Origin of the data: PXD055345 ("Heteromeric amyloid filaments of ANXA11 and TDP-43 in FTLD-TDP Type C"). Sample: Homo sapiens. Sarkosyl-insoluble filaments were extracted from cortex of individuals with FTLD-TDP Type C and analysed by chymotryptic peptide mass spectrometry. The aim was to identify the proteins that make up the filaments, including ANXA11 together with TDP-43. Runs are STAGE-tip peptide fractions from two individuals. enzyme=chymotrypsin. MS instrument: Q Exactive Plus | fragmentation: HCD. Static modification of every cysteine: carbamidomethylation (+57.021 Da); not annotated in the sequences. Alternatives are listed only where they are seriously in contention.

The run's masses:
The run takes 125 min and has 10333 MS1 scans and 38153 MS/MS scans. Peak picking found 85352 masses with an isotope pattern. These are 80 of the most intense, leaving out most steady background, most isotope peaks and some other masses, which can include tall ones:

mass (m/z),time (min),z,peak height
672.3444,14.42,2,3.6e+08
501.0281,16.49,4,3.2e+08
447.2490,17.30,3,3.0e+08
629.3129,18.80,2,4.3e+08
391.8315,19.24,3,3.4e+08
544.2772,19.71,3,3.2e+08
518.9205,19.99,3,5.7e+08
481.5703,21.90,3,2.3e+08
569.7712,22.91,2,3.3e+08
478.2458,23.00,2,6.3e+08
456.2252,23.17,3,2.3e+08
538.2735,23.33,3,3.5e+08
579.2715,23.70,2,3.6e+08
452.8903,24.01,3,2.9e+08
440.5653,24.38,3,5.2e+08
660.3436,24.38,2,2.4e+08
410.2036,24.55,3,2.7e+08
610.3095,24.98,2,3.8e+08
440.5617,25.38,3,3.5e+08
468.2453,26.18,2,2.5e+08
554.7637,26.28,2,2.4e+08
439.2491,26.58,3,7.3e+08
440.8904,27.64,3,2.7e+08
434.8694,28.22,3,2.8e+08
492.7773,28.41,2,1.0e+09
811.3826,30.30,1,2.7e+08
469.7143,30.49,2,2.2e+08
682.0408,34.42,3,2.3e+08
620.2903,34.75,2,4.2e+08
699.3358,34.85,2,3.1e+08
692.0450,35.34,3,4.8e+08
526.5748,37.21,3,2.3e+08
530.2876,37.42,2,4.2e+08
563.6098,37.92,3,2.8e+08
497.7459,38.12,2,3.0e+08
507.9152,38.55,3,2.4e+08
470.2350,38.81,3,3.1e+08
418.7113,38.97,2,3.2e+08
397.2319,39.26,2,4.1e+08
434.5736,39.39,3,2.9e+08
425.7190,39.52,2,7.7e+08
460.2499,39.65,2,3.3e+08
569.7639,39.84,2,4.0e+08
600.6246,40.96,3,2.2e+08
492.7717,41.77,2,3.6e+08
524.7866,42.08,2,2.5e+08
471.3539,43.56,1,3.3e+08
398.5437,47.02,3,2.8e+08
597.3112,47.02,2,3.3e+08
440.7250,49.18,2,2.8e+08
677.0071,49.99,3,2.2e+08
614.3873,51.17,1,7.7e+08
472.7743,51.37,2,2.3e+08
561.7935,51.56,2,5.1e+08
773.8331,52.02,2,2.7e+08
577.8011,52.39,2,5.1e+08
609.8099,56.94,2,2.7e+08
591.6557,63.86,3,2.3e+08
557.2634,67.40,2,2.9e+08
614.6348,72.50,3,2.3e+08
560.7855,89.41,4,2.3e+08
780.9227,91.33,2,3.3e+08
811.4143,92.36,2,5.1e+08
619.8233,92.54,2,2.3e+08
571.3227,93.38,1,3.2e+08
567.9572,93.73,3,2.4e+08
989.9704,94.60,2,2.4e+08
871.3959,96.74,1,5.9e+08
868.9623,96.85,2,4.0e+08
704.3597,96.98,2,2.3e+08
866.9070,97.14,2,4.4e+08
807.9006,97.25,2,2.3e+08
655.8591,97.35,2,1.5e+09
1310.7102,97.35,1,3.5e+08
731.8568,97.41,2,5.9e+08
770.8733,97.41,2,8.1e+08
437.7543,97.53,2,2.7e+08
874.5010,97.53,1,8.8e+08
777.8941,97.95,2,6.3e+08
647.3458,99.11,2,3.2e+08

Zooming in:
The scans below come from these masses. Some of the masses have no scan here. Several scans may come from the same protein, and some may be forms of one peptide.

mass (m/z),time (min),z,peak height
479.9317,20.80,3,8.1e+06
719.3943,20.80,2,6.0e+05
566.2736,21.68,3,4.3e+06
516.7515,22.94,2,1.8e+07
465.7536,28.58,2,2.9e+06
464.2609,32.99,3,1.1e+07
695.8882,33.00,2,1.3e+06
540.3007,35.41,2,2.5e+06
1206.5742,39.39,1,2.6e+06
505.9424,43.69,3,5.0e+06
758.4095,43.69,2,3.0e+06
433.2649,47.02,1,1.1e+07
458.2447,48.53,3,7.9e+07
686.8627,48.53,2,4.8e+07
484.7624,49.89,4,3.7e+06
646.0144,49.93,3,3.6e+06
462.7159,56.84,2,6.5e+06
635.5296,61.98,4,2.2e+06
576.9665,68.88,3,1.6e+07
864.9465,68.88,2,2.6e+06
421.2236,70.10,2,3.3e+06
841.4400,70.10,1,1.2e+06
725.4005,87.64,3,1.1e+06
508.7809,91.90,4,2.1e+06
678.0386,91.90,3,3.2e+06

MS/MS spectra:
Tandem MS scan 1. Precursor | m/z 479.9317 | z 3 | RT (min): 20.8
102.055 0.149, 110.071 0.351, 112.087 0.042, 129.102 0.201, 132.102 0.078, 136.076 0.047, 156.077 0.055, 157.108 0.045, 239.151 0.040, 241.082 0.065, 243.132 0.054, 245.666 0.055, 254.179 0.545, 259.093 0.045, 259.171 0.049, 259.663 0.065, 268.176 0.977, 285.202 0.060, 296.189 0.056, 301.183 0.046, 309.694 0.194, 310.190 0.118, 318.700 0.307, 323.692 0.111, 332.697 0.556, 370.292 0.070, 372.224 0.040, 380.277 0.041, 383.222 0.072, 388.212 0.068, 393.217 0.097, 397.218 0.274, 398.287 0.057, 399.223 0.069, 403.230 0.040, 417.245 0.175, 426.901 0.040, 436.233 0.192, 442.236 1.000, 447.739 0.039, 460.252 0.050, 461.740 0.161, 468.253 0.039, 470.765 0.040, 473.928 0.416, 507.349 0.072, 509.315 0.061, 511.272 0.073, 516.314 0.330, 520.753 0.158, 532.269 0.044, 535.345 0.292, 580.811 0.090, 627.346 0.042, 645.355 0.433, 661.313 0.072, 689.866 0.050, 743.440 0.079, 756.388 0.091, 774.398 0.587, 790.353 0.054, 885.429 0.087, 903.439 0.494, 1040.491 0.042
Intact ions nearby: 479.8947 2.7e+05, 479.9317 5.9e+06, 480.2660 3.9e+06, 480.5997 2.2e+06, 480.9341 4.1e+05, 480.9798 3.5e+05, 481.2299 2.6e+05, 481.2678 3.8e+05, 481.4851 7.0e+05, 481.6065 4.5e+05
Peptide matches:
#1 RKIHEEEVREL (0.99)
Source protein: Glial fibrillary acidic protein (GFAP, P14136)
Fragment assignments:
102.055	immonium E
110.071	immonium H
112.087	immonium R-NH3
132.102	y1
241.082	internal EE-H2O
243.132	y2-H2O
259.093	internal EE
259.171	b4-H2O²⁺
259.663	b4-NH3²⁺
268.176	b4²⁺
285.202	b2
323.692	b5-H2O²⁺
332.697	b5²⁺
370.292	a3
380.277	b3-H2O
388.212	b6-H2O²⁺
397.218	b6²⁺
398.287	b3
417.245	y3
461.740	b7²⁺
473.928	parent-H2O³⁺
507.349	a4
511.272	b8²⁺
516.314	y4
520.753	y8²⁺
535.345	b4
580.811	b9-NH3²⁺
627.346	y5-H2O
645.355	y5
756.388	y6-H2O
774.398	y6
885.429	y7-H2O
903.439	y7
1040.491	y8

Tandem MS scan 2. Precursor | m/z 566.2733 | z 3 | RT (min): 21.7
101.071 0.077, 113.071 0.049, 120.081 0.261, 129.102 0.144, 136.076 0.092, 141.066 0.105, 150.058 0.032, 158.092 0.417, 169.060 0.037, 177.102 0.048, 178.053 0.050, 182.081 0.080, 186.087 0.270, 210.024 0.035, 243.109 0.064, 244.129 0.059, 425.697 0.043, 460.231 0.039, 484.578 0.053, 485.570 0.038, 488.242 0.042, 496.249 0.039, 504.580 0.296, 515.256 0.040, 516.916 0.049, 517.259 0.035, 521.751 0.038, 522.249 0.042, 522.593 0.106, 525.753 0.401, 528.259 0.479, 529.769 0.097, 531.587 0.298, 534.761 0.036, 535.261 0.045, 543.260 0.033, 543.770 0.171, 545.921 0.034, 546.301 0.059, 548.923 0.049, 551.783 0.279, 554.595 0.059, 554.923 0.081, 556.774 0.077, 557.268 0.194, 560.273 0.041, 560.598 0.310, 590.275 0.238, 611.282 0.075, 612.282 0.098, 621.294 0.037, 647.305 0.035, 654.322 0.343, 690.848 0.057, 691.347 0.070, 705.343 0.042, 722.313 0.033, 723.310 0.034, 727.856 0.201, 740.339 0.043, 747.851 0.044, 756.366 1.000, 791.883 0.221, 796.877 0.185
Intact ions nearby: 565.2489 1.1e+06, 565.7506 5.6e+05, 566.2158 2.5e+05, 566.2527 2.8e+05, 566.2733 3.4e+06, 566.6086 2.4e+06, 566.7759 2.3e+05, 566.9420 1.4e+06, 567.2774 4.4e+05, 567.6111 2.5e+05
Peptide matches:
#1 NAGFKETRASERAEM (0.99)
Source protein: Glial fibrillary acidic protein (GFAP, P14136)
Fragment assignments:
120.081	immonium F
150.058	y1
158.092	a2
169.060	b2-NH3
186.087	b2
243.109	b3
485.570	y12³⁺
504.580	y13³⁺
525.753	y9²⁺
528.259	y14³⁺
560.273	parent-H2O³⁺
560.598	parent-NH3³⁺
590.275	y10²⁺
654.322	y11²⁺
722.313	y6
727.856	y12²⁺
747.851	y13-NH3²⁺
756.366	y13²⁺
791.883	y14²⁺

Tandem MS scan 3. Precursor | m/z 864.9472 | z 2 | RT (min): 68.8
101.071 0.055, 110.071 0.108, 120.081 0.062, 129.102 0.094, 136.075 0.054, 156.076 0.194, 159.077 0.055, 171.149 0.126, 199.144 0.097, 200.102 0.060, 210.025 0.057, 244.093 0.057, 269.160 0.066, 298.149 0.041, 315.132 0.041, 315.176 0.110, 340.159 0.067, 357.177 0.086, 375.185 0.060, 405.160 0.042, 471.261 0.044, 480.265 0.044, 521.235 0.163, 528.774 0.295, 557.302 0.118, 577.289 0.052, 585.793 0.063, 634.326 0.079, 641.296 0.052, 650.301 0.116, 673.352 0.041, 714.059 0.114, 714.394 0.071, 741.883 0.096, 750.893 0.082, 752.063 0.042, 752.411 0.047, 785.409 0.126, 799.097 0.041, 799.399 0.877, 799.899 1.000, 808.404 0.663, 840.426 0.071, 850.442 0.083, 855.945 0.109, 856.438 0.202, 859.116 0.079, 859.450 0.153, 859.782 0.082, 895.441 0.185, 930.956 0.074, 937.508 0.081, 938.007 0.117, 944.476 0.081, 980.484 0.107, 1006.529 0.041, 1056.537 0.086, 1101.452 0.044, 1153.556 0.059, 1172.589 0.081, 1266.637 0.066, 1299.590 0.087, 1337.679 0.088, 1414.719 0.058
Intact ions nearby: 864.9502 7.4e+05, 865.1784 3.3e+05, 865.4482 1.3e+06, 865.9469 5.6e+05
Peptide matches:
#1 SARLEVERDNLAQDL (0.99)
Source protein: Glial fibrillary acidic protein (GFAP, P14136)
Fragment assignments:
101.071	immonium Q
159.077	b2
298.149	b3-NH3
315.176	b3
357.177	y3-H2O
375.185	y3
471.261	b8²⁺
528.774	b9²⁺
557.302	b5
577.289	b10-NH3²⁺
585.793	b10²⁺
673.352	y6
741.883	b13²⁺
785.409	b7
799.399	b14²⁺
799.899	b14²⁺ isotope
855.945	parent-H2O²⁺
856.438	parent-NH3²⁺
944.476	y8
1056.537	b9
1153.556	b10-NH3
1172.589	y10
1266.637	b11-NH3
1337.679	b12-NH3
1414.719	y12

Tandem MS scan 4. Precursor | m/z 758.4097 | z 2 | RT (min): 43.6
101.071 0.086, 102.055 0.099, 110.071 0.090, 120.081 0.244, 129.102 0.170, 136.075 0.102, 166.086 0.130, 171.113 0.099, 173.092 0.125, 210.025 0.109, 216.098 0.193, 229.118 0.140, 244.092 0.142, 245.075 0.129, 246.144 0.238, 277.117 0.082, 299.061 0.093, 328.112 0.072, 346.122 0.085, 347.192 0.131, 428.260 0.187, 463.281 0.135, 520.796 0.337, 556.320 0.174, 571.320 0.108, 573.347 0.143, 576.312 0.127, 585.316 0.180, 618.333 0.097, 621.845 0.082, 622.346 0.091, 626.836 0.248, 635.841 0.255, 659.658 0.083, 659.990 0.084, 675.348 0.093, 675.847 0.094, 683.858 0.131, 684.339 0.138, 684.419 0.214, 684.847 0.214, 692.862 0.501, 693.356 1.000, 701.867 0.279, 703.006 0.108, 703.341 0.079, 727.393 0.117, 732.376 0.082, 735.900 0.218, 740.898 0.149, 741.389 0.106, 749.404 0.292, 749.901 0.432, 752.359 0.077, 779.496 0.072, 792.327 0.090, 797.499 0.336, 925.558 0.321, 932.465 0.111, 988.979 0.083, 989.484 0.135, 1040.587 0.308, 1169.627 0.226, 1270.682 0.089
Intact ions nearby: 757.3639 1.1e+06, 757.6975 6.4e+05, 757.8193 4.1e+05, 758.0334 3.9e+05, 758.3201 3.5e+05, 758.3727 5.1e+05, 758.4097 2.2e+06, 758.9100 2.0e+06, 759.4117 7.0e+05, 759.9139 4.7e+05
Peptide matches:
#1 ATVRQKLQDETNL (0.99)
Source protein: Glial fibrillary acidic protein (GFAP, P14136)
Fragment assignments:
101.071	immonium Q
102.055	immonium E
173.092	b2
216.098	internal TN
229.118	y2-NH3
244.092	internal QD
245.075	internal DE
246.144	y2
328.112	internal DET-H2O
346.122	internal DET
347.192	y3
428.260	b4
463.281	b8²⁺
520.796	b9²⁺
556.320	b5
576.312	b10-H2O²⁺
585.316	b10²⁺
626.836	b11-H2O²⁺
635.841	b11²⁺
683.858	b12-H2O²⁺
684.419	b6
692.862	b12²⁺
749.404	parent-H2O²⁺
749.901	parent-NH3²⁺
779.496	b7-H2O
797.499	b7
925.558	b8
1040.587	b9
1169.627	b10
1270.682	b11

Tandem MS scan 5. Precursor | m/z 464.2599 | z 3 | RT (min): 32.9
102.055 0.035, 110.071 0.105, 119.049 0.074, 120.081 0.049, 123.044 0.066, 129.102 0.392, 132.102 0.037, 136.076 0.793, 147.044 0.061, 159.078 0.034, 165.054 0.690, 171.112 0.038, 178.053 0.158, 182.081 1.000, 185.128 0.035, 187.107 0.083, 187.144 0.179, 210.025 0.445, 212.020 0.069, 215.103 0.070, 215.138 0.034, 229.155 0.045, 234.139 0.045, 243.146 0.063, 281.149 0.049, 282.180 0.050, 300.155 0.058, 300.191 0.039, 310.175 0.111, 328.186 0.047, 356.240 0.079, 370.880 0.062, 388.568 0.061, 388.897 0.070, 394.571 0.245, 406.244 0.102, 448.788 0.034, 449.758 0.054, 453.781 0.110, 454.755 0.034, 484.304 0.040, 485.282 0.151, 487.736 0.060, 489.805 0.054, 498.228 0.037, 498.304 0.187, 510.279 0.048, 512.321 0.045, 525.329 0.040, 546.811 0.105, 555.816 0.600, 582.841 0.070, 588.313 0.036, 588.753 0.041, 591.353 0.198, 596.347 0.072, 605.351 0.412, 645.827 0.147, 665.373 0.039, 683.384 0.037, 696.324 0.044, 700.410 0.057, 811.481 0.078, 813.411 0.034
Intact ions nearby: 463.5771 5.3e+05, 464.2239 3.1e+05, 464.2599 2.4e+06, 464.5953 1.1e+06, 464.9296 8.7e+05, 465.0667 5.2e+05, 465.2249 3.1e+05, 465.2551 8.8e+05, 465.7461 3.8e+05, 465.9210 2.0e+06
Peptide matches:
#1 RAKEPTKLADVY (0.99)
Source protein: Glial fibrillary acidic protein (GFAP, P14136)
Fragment assignments:
102.055	immonium E
136.076	immonium Y
182.081	y1
185.128	internal LA
187.107	internal DV-CO
215.103	internal DV
234.139	b4-H2O²⁺
243.146	b4²⁺
281.149	y2
300.155	internal LAD
356.240	b3
406.244	b7²⁺
453.781	b8-H2O²⁺
485.282	b4
498.304	b9²⁺
546.811	b10-H2O²⁺
555.816	b10²⁺
596.347	b11-H2O²⁺
605.351	b11²⁺
665.373	b6-H2O
683.384	b6
811.481	b7

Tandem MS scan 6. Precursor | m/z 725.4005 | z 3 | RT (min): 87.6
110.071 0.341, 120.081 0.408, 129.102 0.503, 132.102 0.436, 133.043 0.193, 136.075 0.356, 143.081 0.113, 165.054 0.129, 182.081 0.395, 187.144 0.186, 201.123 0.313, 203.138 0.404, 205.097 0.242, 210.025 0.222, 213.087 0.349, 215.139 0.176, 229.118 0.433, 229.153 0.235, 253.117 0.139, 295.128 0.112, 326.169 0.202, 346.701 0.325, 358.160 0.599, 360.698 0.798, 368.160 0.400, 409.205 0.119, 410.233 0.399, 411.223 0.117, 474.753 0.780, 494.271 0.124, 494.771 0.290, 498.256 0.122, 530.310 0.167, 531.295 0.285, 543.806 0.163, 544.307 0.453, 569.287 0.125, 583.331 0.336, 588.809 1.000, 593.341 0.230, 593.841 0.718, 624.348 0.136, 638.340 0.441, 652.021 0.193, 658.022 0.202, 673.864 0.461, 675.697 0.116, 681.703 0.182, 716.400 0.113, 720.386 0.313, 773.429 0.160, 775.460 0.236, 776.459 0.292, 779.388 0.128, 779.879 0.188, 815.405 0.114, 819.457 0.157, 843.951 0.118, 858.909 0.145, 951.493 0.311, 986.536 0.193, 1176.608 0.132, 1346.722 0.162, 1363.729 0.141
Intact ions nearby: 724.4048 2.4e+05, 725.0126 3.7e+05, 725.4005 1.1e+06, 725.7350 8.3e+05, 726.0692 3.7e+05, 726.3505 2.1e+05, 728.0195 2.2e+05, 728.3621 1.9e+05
Peptide matches:
#1 ARQQVHVELDVAKPDLTAAL (0.99)
Source protein: Glial fibrillary acidic protein (GFAP, P14136)
Fragment assignments:
110.071	immonium H
132.102	y1
203.138	y2
326.169	internal PDL
358.160	internal ELD
360.698	b6²⁺
410.233	b7²⁺
474.753	b8²⁺
498.256	internal PDLTA
531.295	b9²⁺
583.331	b5
588.809	b10²⁺
638.340	b11²⁺
673.864	b12²⁺
720.386	b6
819.457	b7
843.951	b15²⁺
986.536	b18²⁺
1176.608	b10
1346.722	b12

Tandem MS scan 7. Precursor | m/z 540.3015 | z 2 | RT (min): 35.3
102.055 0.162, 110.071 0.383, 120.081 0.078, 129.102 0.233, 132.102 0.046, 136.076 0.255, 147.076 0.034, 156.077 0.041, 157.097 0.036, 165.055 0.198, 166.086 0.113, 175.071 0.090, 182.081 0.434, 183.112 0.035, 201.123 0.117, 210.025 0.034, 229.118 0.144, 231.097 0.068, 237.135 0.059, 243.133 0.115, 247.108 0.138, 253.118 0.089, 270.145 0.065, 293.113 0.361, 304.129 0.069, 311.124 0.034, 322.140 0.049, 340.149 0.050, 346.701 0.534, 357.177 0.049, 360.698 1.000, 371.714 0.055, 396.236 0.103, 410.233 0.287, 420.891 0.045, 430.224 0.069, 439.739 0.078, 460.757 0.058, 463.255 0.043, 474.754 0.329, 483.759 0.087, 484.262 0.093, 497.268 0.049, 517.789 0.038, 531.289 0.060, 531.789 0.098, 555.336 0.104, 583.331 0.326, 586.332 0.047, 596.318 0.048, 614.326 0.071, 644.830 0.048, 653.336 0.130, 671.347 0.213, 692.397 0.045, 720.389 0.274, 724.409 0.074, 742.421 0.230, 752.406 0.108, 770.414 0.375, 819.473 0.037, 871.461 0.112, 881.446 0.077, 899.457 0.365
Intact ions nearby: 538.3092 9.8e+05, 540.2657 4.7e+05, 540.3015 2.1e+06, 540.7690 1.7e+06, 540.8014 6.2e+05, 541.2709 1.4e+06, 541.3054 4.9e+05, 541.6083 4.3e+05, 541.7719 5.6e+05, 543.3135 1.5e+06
Against scan 6, the neutral mass is about 1094.59 Da lighter. Recurring here: scan 6's b5, b6, b6²⁺, b7²⁺, b8²⁺ and y1.
Peptide matches:
#1 ARQQVHVEL (0.99)
Source protein: Glial fibrillary acidic protein (GFAP, P14136)
Fragment assignments:
102.055	immonium E
110.071	immonium H
132.102	y1
243.133	y2-H2O
360.698	b6²⁺
410.233	b7²⁺
474.754	b8²⁺
484.262	b4
497.268	y4
531.789	parent-NH3²⁺
555.336	a5
583.331	b5
692.397	a6
720.389	b6
Likely also present: EGTRAVGVEY, charge 2, m/z 540.77; its peaks: y1 182.081, y2 311.124, b6 614.326, b7 671.347, b8 770.414, b9 899.457

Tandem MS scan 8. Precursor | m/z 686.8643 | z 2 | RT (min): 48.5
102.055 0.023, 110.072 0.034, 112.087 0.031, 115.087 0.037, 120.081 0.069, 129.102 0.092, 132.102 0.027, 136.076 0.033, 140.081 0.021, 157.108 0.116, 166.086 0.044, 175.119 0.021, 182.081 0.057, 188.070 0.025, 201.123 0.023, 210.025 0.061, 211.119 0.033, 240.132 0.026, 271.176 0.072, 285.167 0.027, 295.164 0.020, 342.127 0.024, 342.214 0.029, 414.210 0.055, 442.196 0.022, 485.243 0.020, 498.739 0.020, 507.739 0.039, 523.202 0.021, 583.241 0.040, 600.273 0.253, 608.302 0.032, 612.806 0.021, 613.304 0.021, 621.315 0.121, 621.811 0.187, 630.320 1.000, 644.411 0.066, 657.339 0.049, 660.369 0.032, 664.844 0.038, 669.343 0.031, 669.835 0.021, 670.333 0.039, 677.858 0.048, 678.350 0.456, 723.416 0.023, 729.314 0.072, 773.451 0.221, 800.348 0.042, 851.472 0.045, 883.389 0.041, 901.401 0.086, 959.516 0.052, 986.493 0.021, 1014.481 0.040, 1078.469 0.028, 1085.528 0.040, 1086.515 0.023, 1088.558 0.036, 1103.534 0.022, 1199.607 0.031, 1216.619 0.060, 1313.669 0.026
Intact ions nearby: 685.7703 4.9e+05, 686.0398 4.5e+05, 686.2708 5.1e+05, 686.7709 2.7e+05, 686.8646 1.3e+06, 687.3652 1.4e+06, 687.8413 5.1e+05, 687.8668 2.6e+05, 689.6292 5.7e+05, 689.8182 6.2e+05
Peptide matches:
#1 RQEADEATLARL (0.99)
Source protein: Glial fibrillary acidic protein (GFAP, P14136)
Fragment assignments:
102.055	immonium E
112.087	immonium R-NH3
132.102	y1
271.176	y2-NH3
285.167	b2
342.214	y3-NH3
414.210	b3
442.196	b8-H2O²⁺
485.243	b4
498.739	b9-H2O²⁺
507.739	b9²⁺
583.241	b5-NH3
600.273	b5
612.806	b11-NH3²⁺
613.304	b11-NH3²⁺ isotope
621.315	b11²⁺
644.411	y6
677.858	parent-H2O²⁺
678.350	parent-NH3²⁺
729.314	b6
773.451	y7
800.348	b7
883.389	b8-H2O
901.401	b8
959.516	y9
986.493	a9
1014.481	b9
1085.528	b10
1088.558	y10
1216.619	y11

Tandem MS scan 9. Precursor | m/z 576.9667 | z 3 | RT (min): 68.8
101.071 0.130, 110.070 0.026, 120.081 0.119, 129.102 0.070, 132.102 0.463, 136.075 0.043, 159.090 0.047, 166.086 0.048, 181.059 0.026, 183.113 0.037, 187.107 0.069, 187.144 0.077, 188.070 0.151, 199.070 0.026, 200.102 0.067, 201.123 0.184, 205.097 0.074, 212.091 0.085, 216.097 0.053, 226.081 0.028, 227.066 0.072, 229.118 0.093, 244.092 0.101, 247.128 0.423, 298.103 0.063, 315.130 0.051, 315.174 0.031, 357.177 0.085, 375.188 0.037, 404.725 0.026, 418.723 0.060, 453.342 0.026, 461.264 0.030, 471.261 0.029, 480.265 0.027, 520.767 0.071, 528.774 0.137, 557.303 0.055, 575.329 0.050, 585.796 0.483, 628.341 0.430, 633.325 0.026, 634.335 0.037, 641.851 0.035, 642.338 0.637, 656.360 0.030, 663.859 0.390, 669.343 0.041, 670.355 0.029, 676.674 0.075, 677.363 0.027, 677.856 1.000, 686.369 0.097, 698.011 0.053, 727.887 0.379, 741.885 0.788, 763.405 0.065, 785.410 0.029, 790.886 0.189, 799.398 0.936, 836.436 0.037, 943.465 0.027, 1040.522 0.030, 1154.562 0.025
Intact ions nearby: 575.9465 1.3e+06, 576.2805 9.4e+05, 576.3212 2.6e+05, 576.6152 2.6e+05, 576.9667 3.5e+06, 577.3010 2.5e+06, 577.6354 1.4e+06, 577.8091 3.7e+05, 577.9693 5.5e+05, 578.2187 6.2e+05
Same neutral mass as scan 3, in a different charge state and at about the same time. Recurring here: that scan's b5, b7, b8²⁺, b9²⁺, b10²⁺, b13²⁺, b14²⁺ and y3.
Peptide matches:
#1 SARLEVERDNLAQDL (0.99)
Source protein: Glial fibrillary acidic protein (GFAP, P14136)
Fragment assignments:
101.071	immonium Q
132.102	y1
200.102	internal AQ
216.097	internal QD-CO
229.118	y2-H2O
244.092	internal QD
247.128	y2
315.130	internal AQD
315.174	b3
357.177	y3-H2O
375.188	y3
471.261	b8²⁺
528.774	b9²⁺
557.303	b5
585.796	b10²⁺
642.338	b11²⁺
669.343	b12-NH3²⁺
677.856	b12²⁺
741.885	b13²⁺
785.410	b7
790.886	b14-NH3²⁺
799.398	b14²⁺

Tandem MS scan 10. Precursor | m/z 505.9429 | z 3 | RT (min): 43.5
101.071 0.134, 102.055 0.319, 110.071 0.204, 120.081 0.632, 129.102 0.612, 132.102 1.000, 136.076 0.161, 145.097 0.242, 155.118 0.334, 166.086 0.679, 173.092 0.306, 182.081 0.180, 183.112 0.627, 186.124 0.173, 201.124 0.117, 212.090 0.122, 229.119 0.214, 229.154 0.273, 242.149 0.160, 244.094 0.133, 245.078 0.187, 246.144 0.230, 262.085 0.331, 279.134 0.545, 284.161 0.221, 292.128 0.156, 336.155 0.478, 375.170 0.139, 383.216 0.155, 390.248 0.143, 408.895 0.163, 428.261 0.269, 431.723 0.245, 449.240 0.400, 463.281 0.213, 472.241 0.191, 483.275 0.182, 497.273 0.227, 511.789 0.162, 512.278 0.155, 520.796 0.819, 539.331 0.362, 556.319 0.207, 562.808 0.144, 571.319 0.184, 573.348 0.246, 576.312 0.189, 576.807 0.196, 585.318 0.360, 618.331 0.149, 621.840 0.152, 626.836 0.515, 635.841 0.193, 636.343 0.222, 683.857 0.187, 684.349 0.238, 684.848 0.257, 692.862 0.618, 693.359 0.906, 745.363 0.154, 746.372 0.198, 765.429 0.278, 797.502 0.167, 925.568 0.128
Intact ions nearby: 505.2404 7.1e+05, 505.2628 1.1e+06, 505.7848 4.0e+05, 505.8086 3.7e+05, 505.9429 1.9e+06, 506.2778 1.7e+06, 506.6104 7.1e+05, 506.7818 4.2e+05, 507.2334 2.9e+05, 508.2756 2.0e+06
The same neutral mass as scan 4, in a different charge state and at about the same time. Shared peaks include scan 4's b5, b7, b8²⁺, b9²⁺, b10²⁺, b11²⁺, b12²⁺ and y2.
Peptide matches:
#1 ATVRQKLQDETNL (0.99)
Source protein: Glial fibrillary acidic protein (GFAP, P14136)
Fragment assignments:
101.071	immonium Q
102.055	immonium E
132.102	y1
145.097	a2
173.092	b2
229.119	y2-NH3
246.144	y2
390.248	b7-H2O²⁺
428.261	b4
463.281	b8²⁺
472.241	y8-NH3²⁺
511.789	b9-H2O²⁺
512.278	b9-NH3²⁺
520.796	b9²⁺
556.319	b5
576.312	b10-H2O²⁺
576.807	b10-NH3²⁺
585.318	b10²⁺
626.836	b11-H2O²⁺
635.841	b11²⁺
636.343	b11²⁺ isotope
683.857	b12-H2O²⁺
684.349	b12-NH3²⁺
684.848	b12-NH3²⁺ isotope
692.862	b12²⁺
693.359	b12²⁺ isotope
797.502	b7

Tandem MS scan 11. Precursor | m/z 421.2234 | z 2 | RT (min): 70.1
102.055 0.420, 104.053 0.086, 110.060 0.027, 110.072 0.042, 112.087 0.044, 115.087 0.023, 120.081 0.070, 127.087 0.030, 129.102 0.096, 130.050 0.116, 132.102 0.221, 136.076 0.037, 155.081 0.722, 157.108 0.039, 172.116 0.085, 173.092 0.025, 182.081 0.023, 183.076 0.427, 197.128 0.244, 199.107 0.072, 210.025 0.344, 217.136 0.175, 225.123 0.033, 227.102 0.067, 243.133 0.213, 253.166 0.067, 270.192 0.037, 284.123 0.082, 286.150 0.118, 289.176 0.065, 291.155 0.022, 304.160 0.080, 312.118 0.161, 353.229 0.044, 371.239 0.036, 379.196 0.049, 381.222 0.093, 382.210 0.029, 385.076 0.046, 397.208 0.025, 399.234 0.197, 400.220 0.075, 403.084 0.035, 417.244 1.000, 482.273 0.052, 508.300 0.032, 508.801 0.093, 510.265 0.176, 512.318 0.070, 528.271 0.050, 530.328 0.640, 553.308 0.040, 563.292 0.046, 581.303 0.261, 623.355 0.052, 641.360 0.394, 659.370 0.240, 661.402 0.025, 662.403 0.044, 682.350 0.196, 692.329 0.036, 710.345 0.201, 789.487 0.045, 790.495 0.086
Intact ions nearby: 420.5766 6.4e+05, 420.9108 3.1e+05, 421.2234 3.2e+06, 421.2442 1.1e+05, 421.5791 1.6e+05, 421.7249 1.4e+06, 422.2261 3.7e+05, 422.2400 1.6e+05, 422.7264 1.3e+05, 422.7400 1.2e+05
Peptide matches:
#1 [Gln->pyro-Glu]-QAELREL (0.98)
Source protein: Glial fibrillary acidic protein (GFAP, P14136) (or a close relative)
Fragment assignments:
102.055	immonium E
112.087	immonium R-NH3
132.102	y1
155.081	a2
183.076	b2
243.133	y2-H2O
270.192	internal LR
284.123	a3
286.150	internal RE
291.155	b5²⁺
312.118	b3
399.234	y3-H2O
400.220	y3-NH3
417.244	y3
512.318	y4-H2O
530.328	y4
553.308	a5
563.292	b5-H2O
581.303	b5
641.360	y5-H2O
659.370	y5
682.350	a6
692.329	b6-H2O
710.345	b6

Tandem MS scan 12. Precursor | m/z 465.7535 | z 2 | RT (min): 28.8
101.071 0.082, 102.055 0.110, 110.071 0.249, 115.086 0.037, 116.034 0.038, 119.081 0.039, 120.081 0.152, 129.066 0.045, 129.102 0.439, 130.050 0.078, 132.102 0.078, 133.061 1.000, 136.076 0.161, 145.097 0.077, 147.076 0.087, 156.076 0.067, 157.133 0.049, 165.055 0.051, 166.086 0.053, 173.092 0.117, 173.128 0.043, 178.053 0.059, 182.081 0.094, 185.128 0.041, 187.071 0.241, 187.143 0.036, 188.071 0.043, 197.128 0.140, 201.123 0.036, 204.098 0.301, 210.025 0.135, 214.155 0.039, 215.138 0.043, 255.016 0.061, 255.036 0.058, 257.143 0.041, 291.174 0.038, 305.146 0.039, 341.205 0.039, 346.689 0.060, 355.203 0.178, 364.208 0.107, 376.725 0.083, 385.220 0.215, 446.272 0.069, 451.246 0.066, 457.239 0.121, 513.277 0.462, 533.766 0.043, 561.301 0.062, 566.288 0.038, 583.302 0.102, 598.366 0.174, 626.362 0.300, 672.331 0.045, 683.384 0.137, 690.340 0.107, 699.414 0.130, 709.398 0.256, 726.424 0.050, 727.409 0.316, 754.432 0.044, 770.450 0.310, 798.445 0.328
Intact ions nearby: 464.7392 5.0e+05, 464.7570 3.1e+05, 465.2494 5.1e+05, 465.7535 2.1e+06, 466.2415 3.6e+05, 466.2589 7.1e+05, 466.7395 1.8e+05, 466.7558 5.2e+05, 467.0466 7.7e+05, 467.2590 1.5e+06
Peptide matches:
#1 RLDQLTAN (0.99)
Source protein: Glial fibrillary acidic protein (GFAP, P14136)
Fragment assignments:
101.071	immonium Q
116.034	y1-NH3
133.061	y1
145.097	internal TA-CO
173.092	internal TA
187.071	y2-NH3
187.143	internal LT-CO
197.128	internal LT-H2O
204.098	y2
215.138	internal LT
257.143	b4²⁺
305.146	y3
355.203	b6-H2O²⁺
364.208	b6²⁺
385.220	b3
457.239	parent-NH3²⁺
513.277	b4
598.366	a5
626.362	b5
699.414	a6
709.398	b6-H2O
727.409	b6
770.450	a7
798.445	b7

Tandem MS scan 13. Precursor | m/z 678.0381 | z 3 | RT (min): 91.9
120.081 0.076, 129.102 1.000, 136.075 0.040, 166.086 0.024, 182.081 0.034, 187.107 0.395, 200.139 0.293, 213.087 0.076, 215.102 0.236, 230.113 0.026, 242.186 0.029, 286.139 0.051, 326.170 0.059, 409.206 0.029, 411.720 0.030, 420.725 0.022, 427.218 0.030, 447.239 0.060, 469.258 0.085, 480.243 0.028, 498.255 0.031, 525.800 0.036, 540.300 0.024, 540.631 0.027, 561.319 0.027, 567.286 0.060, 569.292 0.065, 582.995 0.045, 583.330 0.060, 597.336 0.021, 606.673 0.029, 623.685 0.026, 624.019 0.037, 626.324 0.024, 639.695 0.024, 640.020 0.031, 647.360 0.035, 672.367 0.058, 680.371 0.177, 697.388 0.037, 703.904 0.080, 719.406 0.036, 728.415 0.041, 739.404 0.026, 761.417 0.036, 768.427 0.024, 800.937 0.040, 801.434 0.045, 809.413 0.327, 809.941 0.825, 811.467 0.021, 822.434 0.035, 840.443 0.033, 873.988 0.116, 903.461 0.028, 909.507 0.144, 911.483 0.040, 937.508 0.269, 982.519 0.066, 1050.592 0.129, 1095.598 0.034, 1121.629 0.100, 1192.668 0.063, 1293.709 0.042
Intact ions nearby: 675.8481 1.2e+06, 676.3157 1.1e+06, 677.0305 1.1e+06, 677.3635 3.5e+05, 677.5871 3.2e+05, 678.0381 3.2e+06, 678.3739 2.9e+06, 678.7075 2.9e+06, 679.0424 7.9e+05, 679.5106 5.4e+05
Peptide matches:
#1 DVAKPDLTAALKEIRTQY (0.99)
Source protein: Glial fibrillary acidic protein (GFAP, P14136)
Fragment assignments:
136.075	immonium Y
182.081	y1
187.107	a2
200.139	internal AK
213.087	internal PD
215.102	b2
230.113	internal TQ
242.186	internal LK
286.139	b3
326.170	internal PDL
411.720	b8-H2O²⁺
420.725	b8²⁺
427.218	internal PDLT
447.239	b9-H2O²⁺
469.258	y7²⁺
498.255	internal PDLTA
525.800	y8²⁺
561.319	y9²⁺
567.286	y4
569.292	internal PDLTAA
582.995	y15³⁺
583.330	y15³⁺ isotope
606.673	y16³⁺
639.695	y17³⁺
647.360	y11²⁺
672.367	parent-NH3³⁺
680.371	y5
703.904	y12²⁺
739.404	b7
761.417	y13²⁺
800.937	y14-H2O²⁺
801.434	y14-NH3²⁺
809.413	y6
809.941	y14²⁺
811.467	b15²⁺
822.434	b8-H2O
840.443	b8
873.988	y15²⁺
909.507	y16²⁺
911.483	b9
937.508	y7
982.519	b10
1050.592	y8
1095.598	b11
1121.629	y9
1192.668	y10
1293.709	y11

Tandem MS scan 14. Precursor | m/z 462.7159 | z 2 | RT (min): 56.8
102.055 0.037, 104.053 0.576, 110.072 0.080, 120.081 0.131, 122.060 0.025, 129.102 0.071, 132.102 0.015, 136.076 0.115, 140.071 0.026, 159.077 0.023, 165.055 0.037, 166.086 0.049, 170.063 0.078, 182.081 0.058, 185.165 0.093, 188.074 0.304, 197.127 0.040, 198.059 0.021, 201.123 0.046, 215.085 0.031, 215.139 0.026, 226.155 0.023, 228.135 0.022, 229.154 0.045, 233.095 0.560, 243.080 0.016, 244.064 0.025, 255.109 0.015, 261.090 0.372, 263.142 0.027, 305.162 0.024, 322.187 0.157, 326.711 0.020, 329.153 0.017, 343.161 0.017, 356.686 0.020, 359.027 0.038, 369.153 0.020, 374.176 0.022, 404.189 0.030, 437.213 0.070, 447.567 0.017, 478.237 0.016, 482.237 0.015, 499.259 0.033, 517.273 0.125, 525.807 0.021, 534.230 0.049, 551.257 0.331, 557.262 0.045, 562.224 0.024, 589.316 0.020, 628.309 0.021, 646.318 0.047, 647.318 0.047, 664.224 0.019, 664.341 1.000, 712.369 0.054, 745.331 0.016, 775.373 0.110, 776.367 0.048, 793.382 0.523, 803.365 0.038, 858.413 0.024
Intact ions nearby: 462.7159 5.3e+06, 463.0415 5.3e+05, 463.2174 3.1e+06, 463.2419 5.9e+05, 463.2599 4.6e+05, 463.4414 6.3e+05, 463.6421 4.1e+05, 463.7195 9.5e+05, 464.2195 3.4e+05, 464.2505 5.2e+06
Peptide matches:
#1 MELNDRF (0.99)
Source protein: Glial fibrillary acidic protein (GFAP, P14136)
Fragment assignments:
102.055	immonium E
104.053	immonium M
120.081	immonium F
166.086	y1
228.135	internal LN
233.095	a2
243.080	b2-H2O
261.090	b2
305.162	y2-NH3
322.187	y2
343.161	internal LND
374.176	b3
437.213	y3
499.259	internal LNDR
534.230	y4-NH3
551.257	y4
647.318	y5-NH3
664.341	y5
775.373	y6-H2O
793.382	y6

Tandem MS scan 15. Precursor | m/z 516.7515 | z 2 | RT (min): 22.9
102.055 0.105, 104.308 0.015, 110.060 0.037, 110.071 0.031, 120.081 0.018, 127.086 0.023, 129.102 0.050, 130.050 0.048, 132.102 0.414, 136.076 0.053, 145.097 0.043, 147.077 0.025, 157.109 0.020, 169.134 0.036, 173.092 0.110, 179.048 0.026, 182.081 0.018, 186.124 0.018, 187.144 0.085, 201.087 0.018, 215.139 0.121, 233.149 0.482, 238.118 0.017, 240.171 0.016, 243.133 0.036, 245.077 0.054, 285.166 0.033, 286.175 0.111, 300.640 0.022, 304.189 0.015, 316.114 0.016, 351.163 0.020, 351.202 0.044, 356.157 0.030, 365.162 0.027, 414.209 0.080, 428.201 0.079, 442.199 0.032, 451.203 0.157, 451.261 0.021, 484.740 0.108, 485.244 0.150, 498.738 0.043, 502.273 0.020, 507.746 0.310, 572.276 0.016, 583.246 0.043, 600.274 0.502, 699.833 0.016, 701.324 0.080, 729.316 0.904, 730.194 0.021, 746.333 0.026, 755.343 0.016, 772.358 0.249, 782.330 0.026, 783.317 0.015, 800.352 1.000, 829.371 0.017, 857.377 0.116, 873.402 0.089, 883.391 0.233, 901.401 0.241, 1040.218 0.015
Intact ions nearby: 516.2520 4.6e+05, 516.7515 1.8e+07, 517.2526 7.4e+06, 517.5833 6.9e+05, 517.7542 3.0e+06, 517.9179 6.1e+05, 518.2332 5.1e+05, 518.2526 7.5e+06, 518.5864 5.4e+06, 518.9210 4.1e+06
Against scan 8, this peptide measures about 340.23 Da lighter. The peaks in common include that scan's b2, b3, b4, b5, b6, b7, b8 and y1. Shifted by that mass, divided by the ion's charge: scan 8's b11²⁺ to 451.203 (b8²⁺ here), y6 to 304.189 (y3 here).
Peptide matches:
#1 RQEADEATL (0.99)
Source protein: Glial fibrillary acidic protein (GFAP, P14136)
Fragment assignments:
102.055	immonium E
132.102	y1
145.097	internal AT-CO
173.092	internal AT
201.087	internal EA
215.139	y2-H2O
233.149	y2
245.077	internal DE
285.166	b2
286.175	y3-H2O
300.640	b5²⁺
304.189	y3
316.114	internal EAD
356.157	b6-H2O²⁺
365.162	b6²⁺
414.209	b3
442.199	b8-H2O²⁺
451.203	b8²⁺
485.244	b4
507.746	parent-H2O²⁺
572.276	a5
583.246	b5-NH3
600.274	b5
701.324	a6
729.316	b6
772.358	a7
800.352	b7
873.402	a8
883.391	b8-H2O
901.401	b8

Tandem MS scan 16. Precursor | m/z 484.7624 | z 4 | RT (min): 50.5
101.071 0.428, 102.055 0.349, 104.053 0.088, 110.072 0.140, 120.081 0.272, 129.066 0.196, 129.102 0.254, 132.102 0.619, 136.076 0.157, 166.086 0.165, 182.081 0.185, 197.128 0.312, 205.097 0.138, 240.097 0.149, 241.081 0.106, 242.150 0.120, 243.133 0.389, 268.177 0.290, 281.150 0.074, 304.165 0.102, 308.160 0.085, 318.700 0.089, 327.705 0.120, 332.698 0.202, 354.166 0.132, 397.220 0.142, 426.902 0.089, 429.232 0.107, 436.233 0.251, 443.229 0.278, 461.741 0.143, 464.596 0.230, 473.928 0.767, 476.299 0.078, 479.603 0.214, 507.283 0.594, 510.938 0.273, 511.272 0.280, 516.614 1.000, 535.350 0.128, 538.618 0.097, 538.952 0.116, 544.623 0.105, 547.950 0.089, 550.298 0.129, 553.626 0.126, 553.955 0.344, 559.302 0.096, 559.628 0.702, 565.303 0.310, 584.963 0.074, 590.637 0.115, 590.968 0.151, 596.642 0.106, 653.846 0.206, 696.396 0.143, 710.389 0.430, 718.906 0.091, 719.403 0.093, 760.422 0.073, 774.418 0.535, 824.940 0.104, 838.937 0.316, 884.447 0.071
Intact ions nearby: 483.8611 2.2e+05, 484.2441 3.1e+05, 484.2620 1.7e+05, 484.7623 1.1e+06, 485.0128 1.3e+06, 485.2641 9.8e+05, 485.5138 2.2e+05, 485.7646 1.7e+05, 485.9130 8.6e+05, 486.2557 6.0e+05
Relative to scan 1, the neutral mass is about 498.25 Da heavier. Shared peaks include that scan's b4, b4²⁺, b5²⁺, b6²⁺, b7²⁺, b8²⁺ and y1.
Peptide matches:
#1 RKIHEEEVRELQEQL (0.99)
Source protein: Glial fibrillary acidic protein (GFAP, P14136)
Fragment assignments:
101.071	immonium Q
102.055	immonium E
110.072	immonium H
132.102	y1
242.150	y2-H2O
243.133	y2-NH3
268.177	b4²⁺
308.160	b7³⁺
332.698	b5²⁺
397.220	b6²⁺
436.233	b10³⁺
461.741	b7²⁺
473.928	b11³⁺
511.272	b8²⁺
516.614	b12³⁺
535.350	b4
559.628	b13³⁺
653.846	b10²⁺
710.389	b11²⁺
774.418	b12²⁺
838.937	b13²⁺

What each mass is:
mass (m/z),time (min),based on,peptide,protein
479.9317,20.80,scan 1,RKIHEEEVREL,GFAP
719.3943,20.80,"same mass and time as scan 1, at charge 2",RKIHEEEVREL,GFAP
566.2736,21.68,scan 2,NAGFKETRASERAEM,GFAP
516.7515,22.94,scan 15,RQEADEATL,GFAP
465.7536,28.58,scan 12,RLDQLTAN,GFAP
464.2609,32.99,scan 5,RAKEPTKLADVY,GFAP
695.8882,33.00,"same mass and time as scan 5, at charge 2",RAKEPTKLADVY,GFAP
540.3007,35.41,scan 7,ARQQVHVEL,GFAP
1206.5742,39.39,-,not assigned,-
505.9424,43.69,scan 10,ATVRQKLQDETNL,GFAP
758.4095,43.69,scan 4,ATVRQKLQDETNL,GFAP
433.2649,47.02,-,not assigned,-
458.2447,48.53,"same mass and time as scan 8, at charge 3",RQEADEATLARL,GFAP
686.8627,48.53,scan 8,RQEADEATLARL,GFAP
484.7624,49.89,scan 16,RKIHEEEVRELQEQL,GFAP
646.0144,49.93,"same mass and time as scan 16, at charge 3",RKIHEEEVRELQEQL,GFAP
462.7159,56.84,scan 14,MELNDRF,GFAP
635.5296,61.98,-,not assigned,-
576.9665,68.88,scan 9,SARLEVERDNLAQDL,GFAP
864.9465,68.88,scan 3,SARLEVERDNLAQDL,GFAP
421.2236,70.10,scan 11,[Gln->pyro-Glu]-QAELREL,GFAP (or a close relative)
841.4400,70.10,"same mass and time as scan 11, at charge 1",[Gln->pyro-Glu]-QAELREL,GFAP (or a close relative)
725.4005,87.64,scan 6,ARQQVHVELDVAKPDLTAAL,GFAP
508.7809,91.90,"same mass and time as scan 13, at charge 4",DVAKPDLTAALKEIRTQY,GFAP
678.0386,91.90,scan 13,DVAKPDLTAALKEIRTQY,GFAP

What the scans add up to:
- Scans 1, 2, 3, 4, 5, 6, 7, 8, 9, 10, 11, 12, 13, 14, 15 and 16: 14 peptides of Glial fibrillary acidic protein (GFAP, P14136). These scans cover residues 59-80, 105-123, 126-161, 173-184 and 201-242 of its 432 residues. 1 of the peptides could also come from a close relative.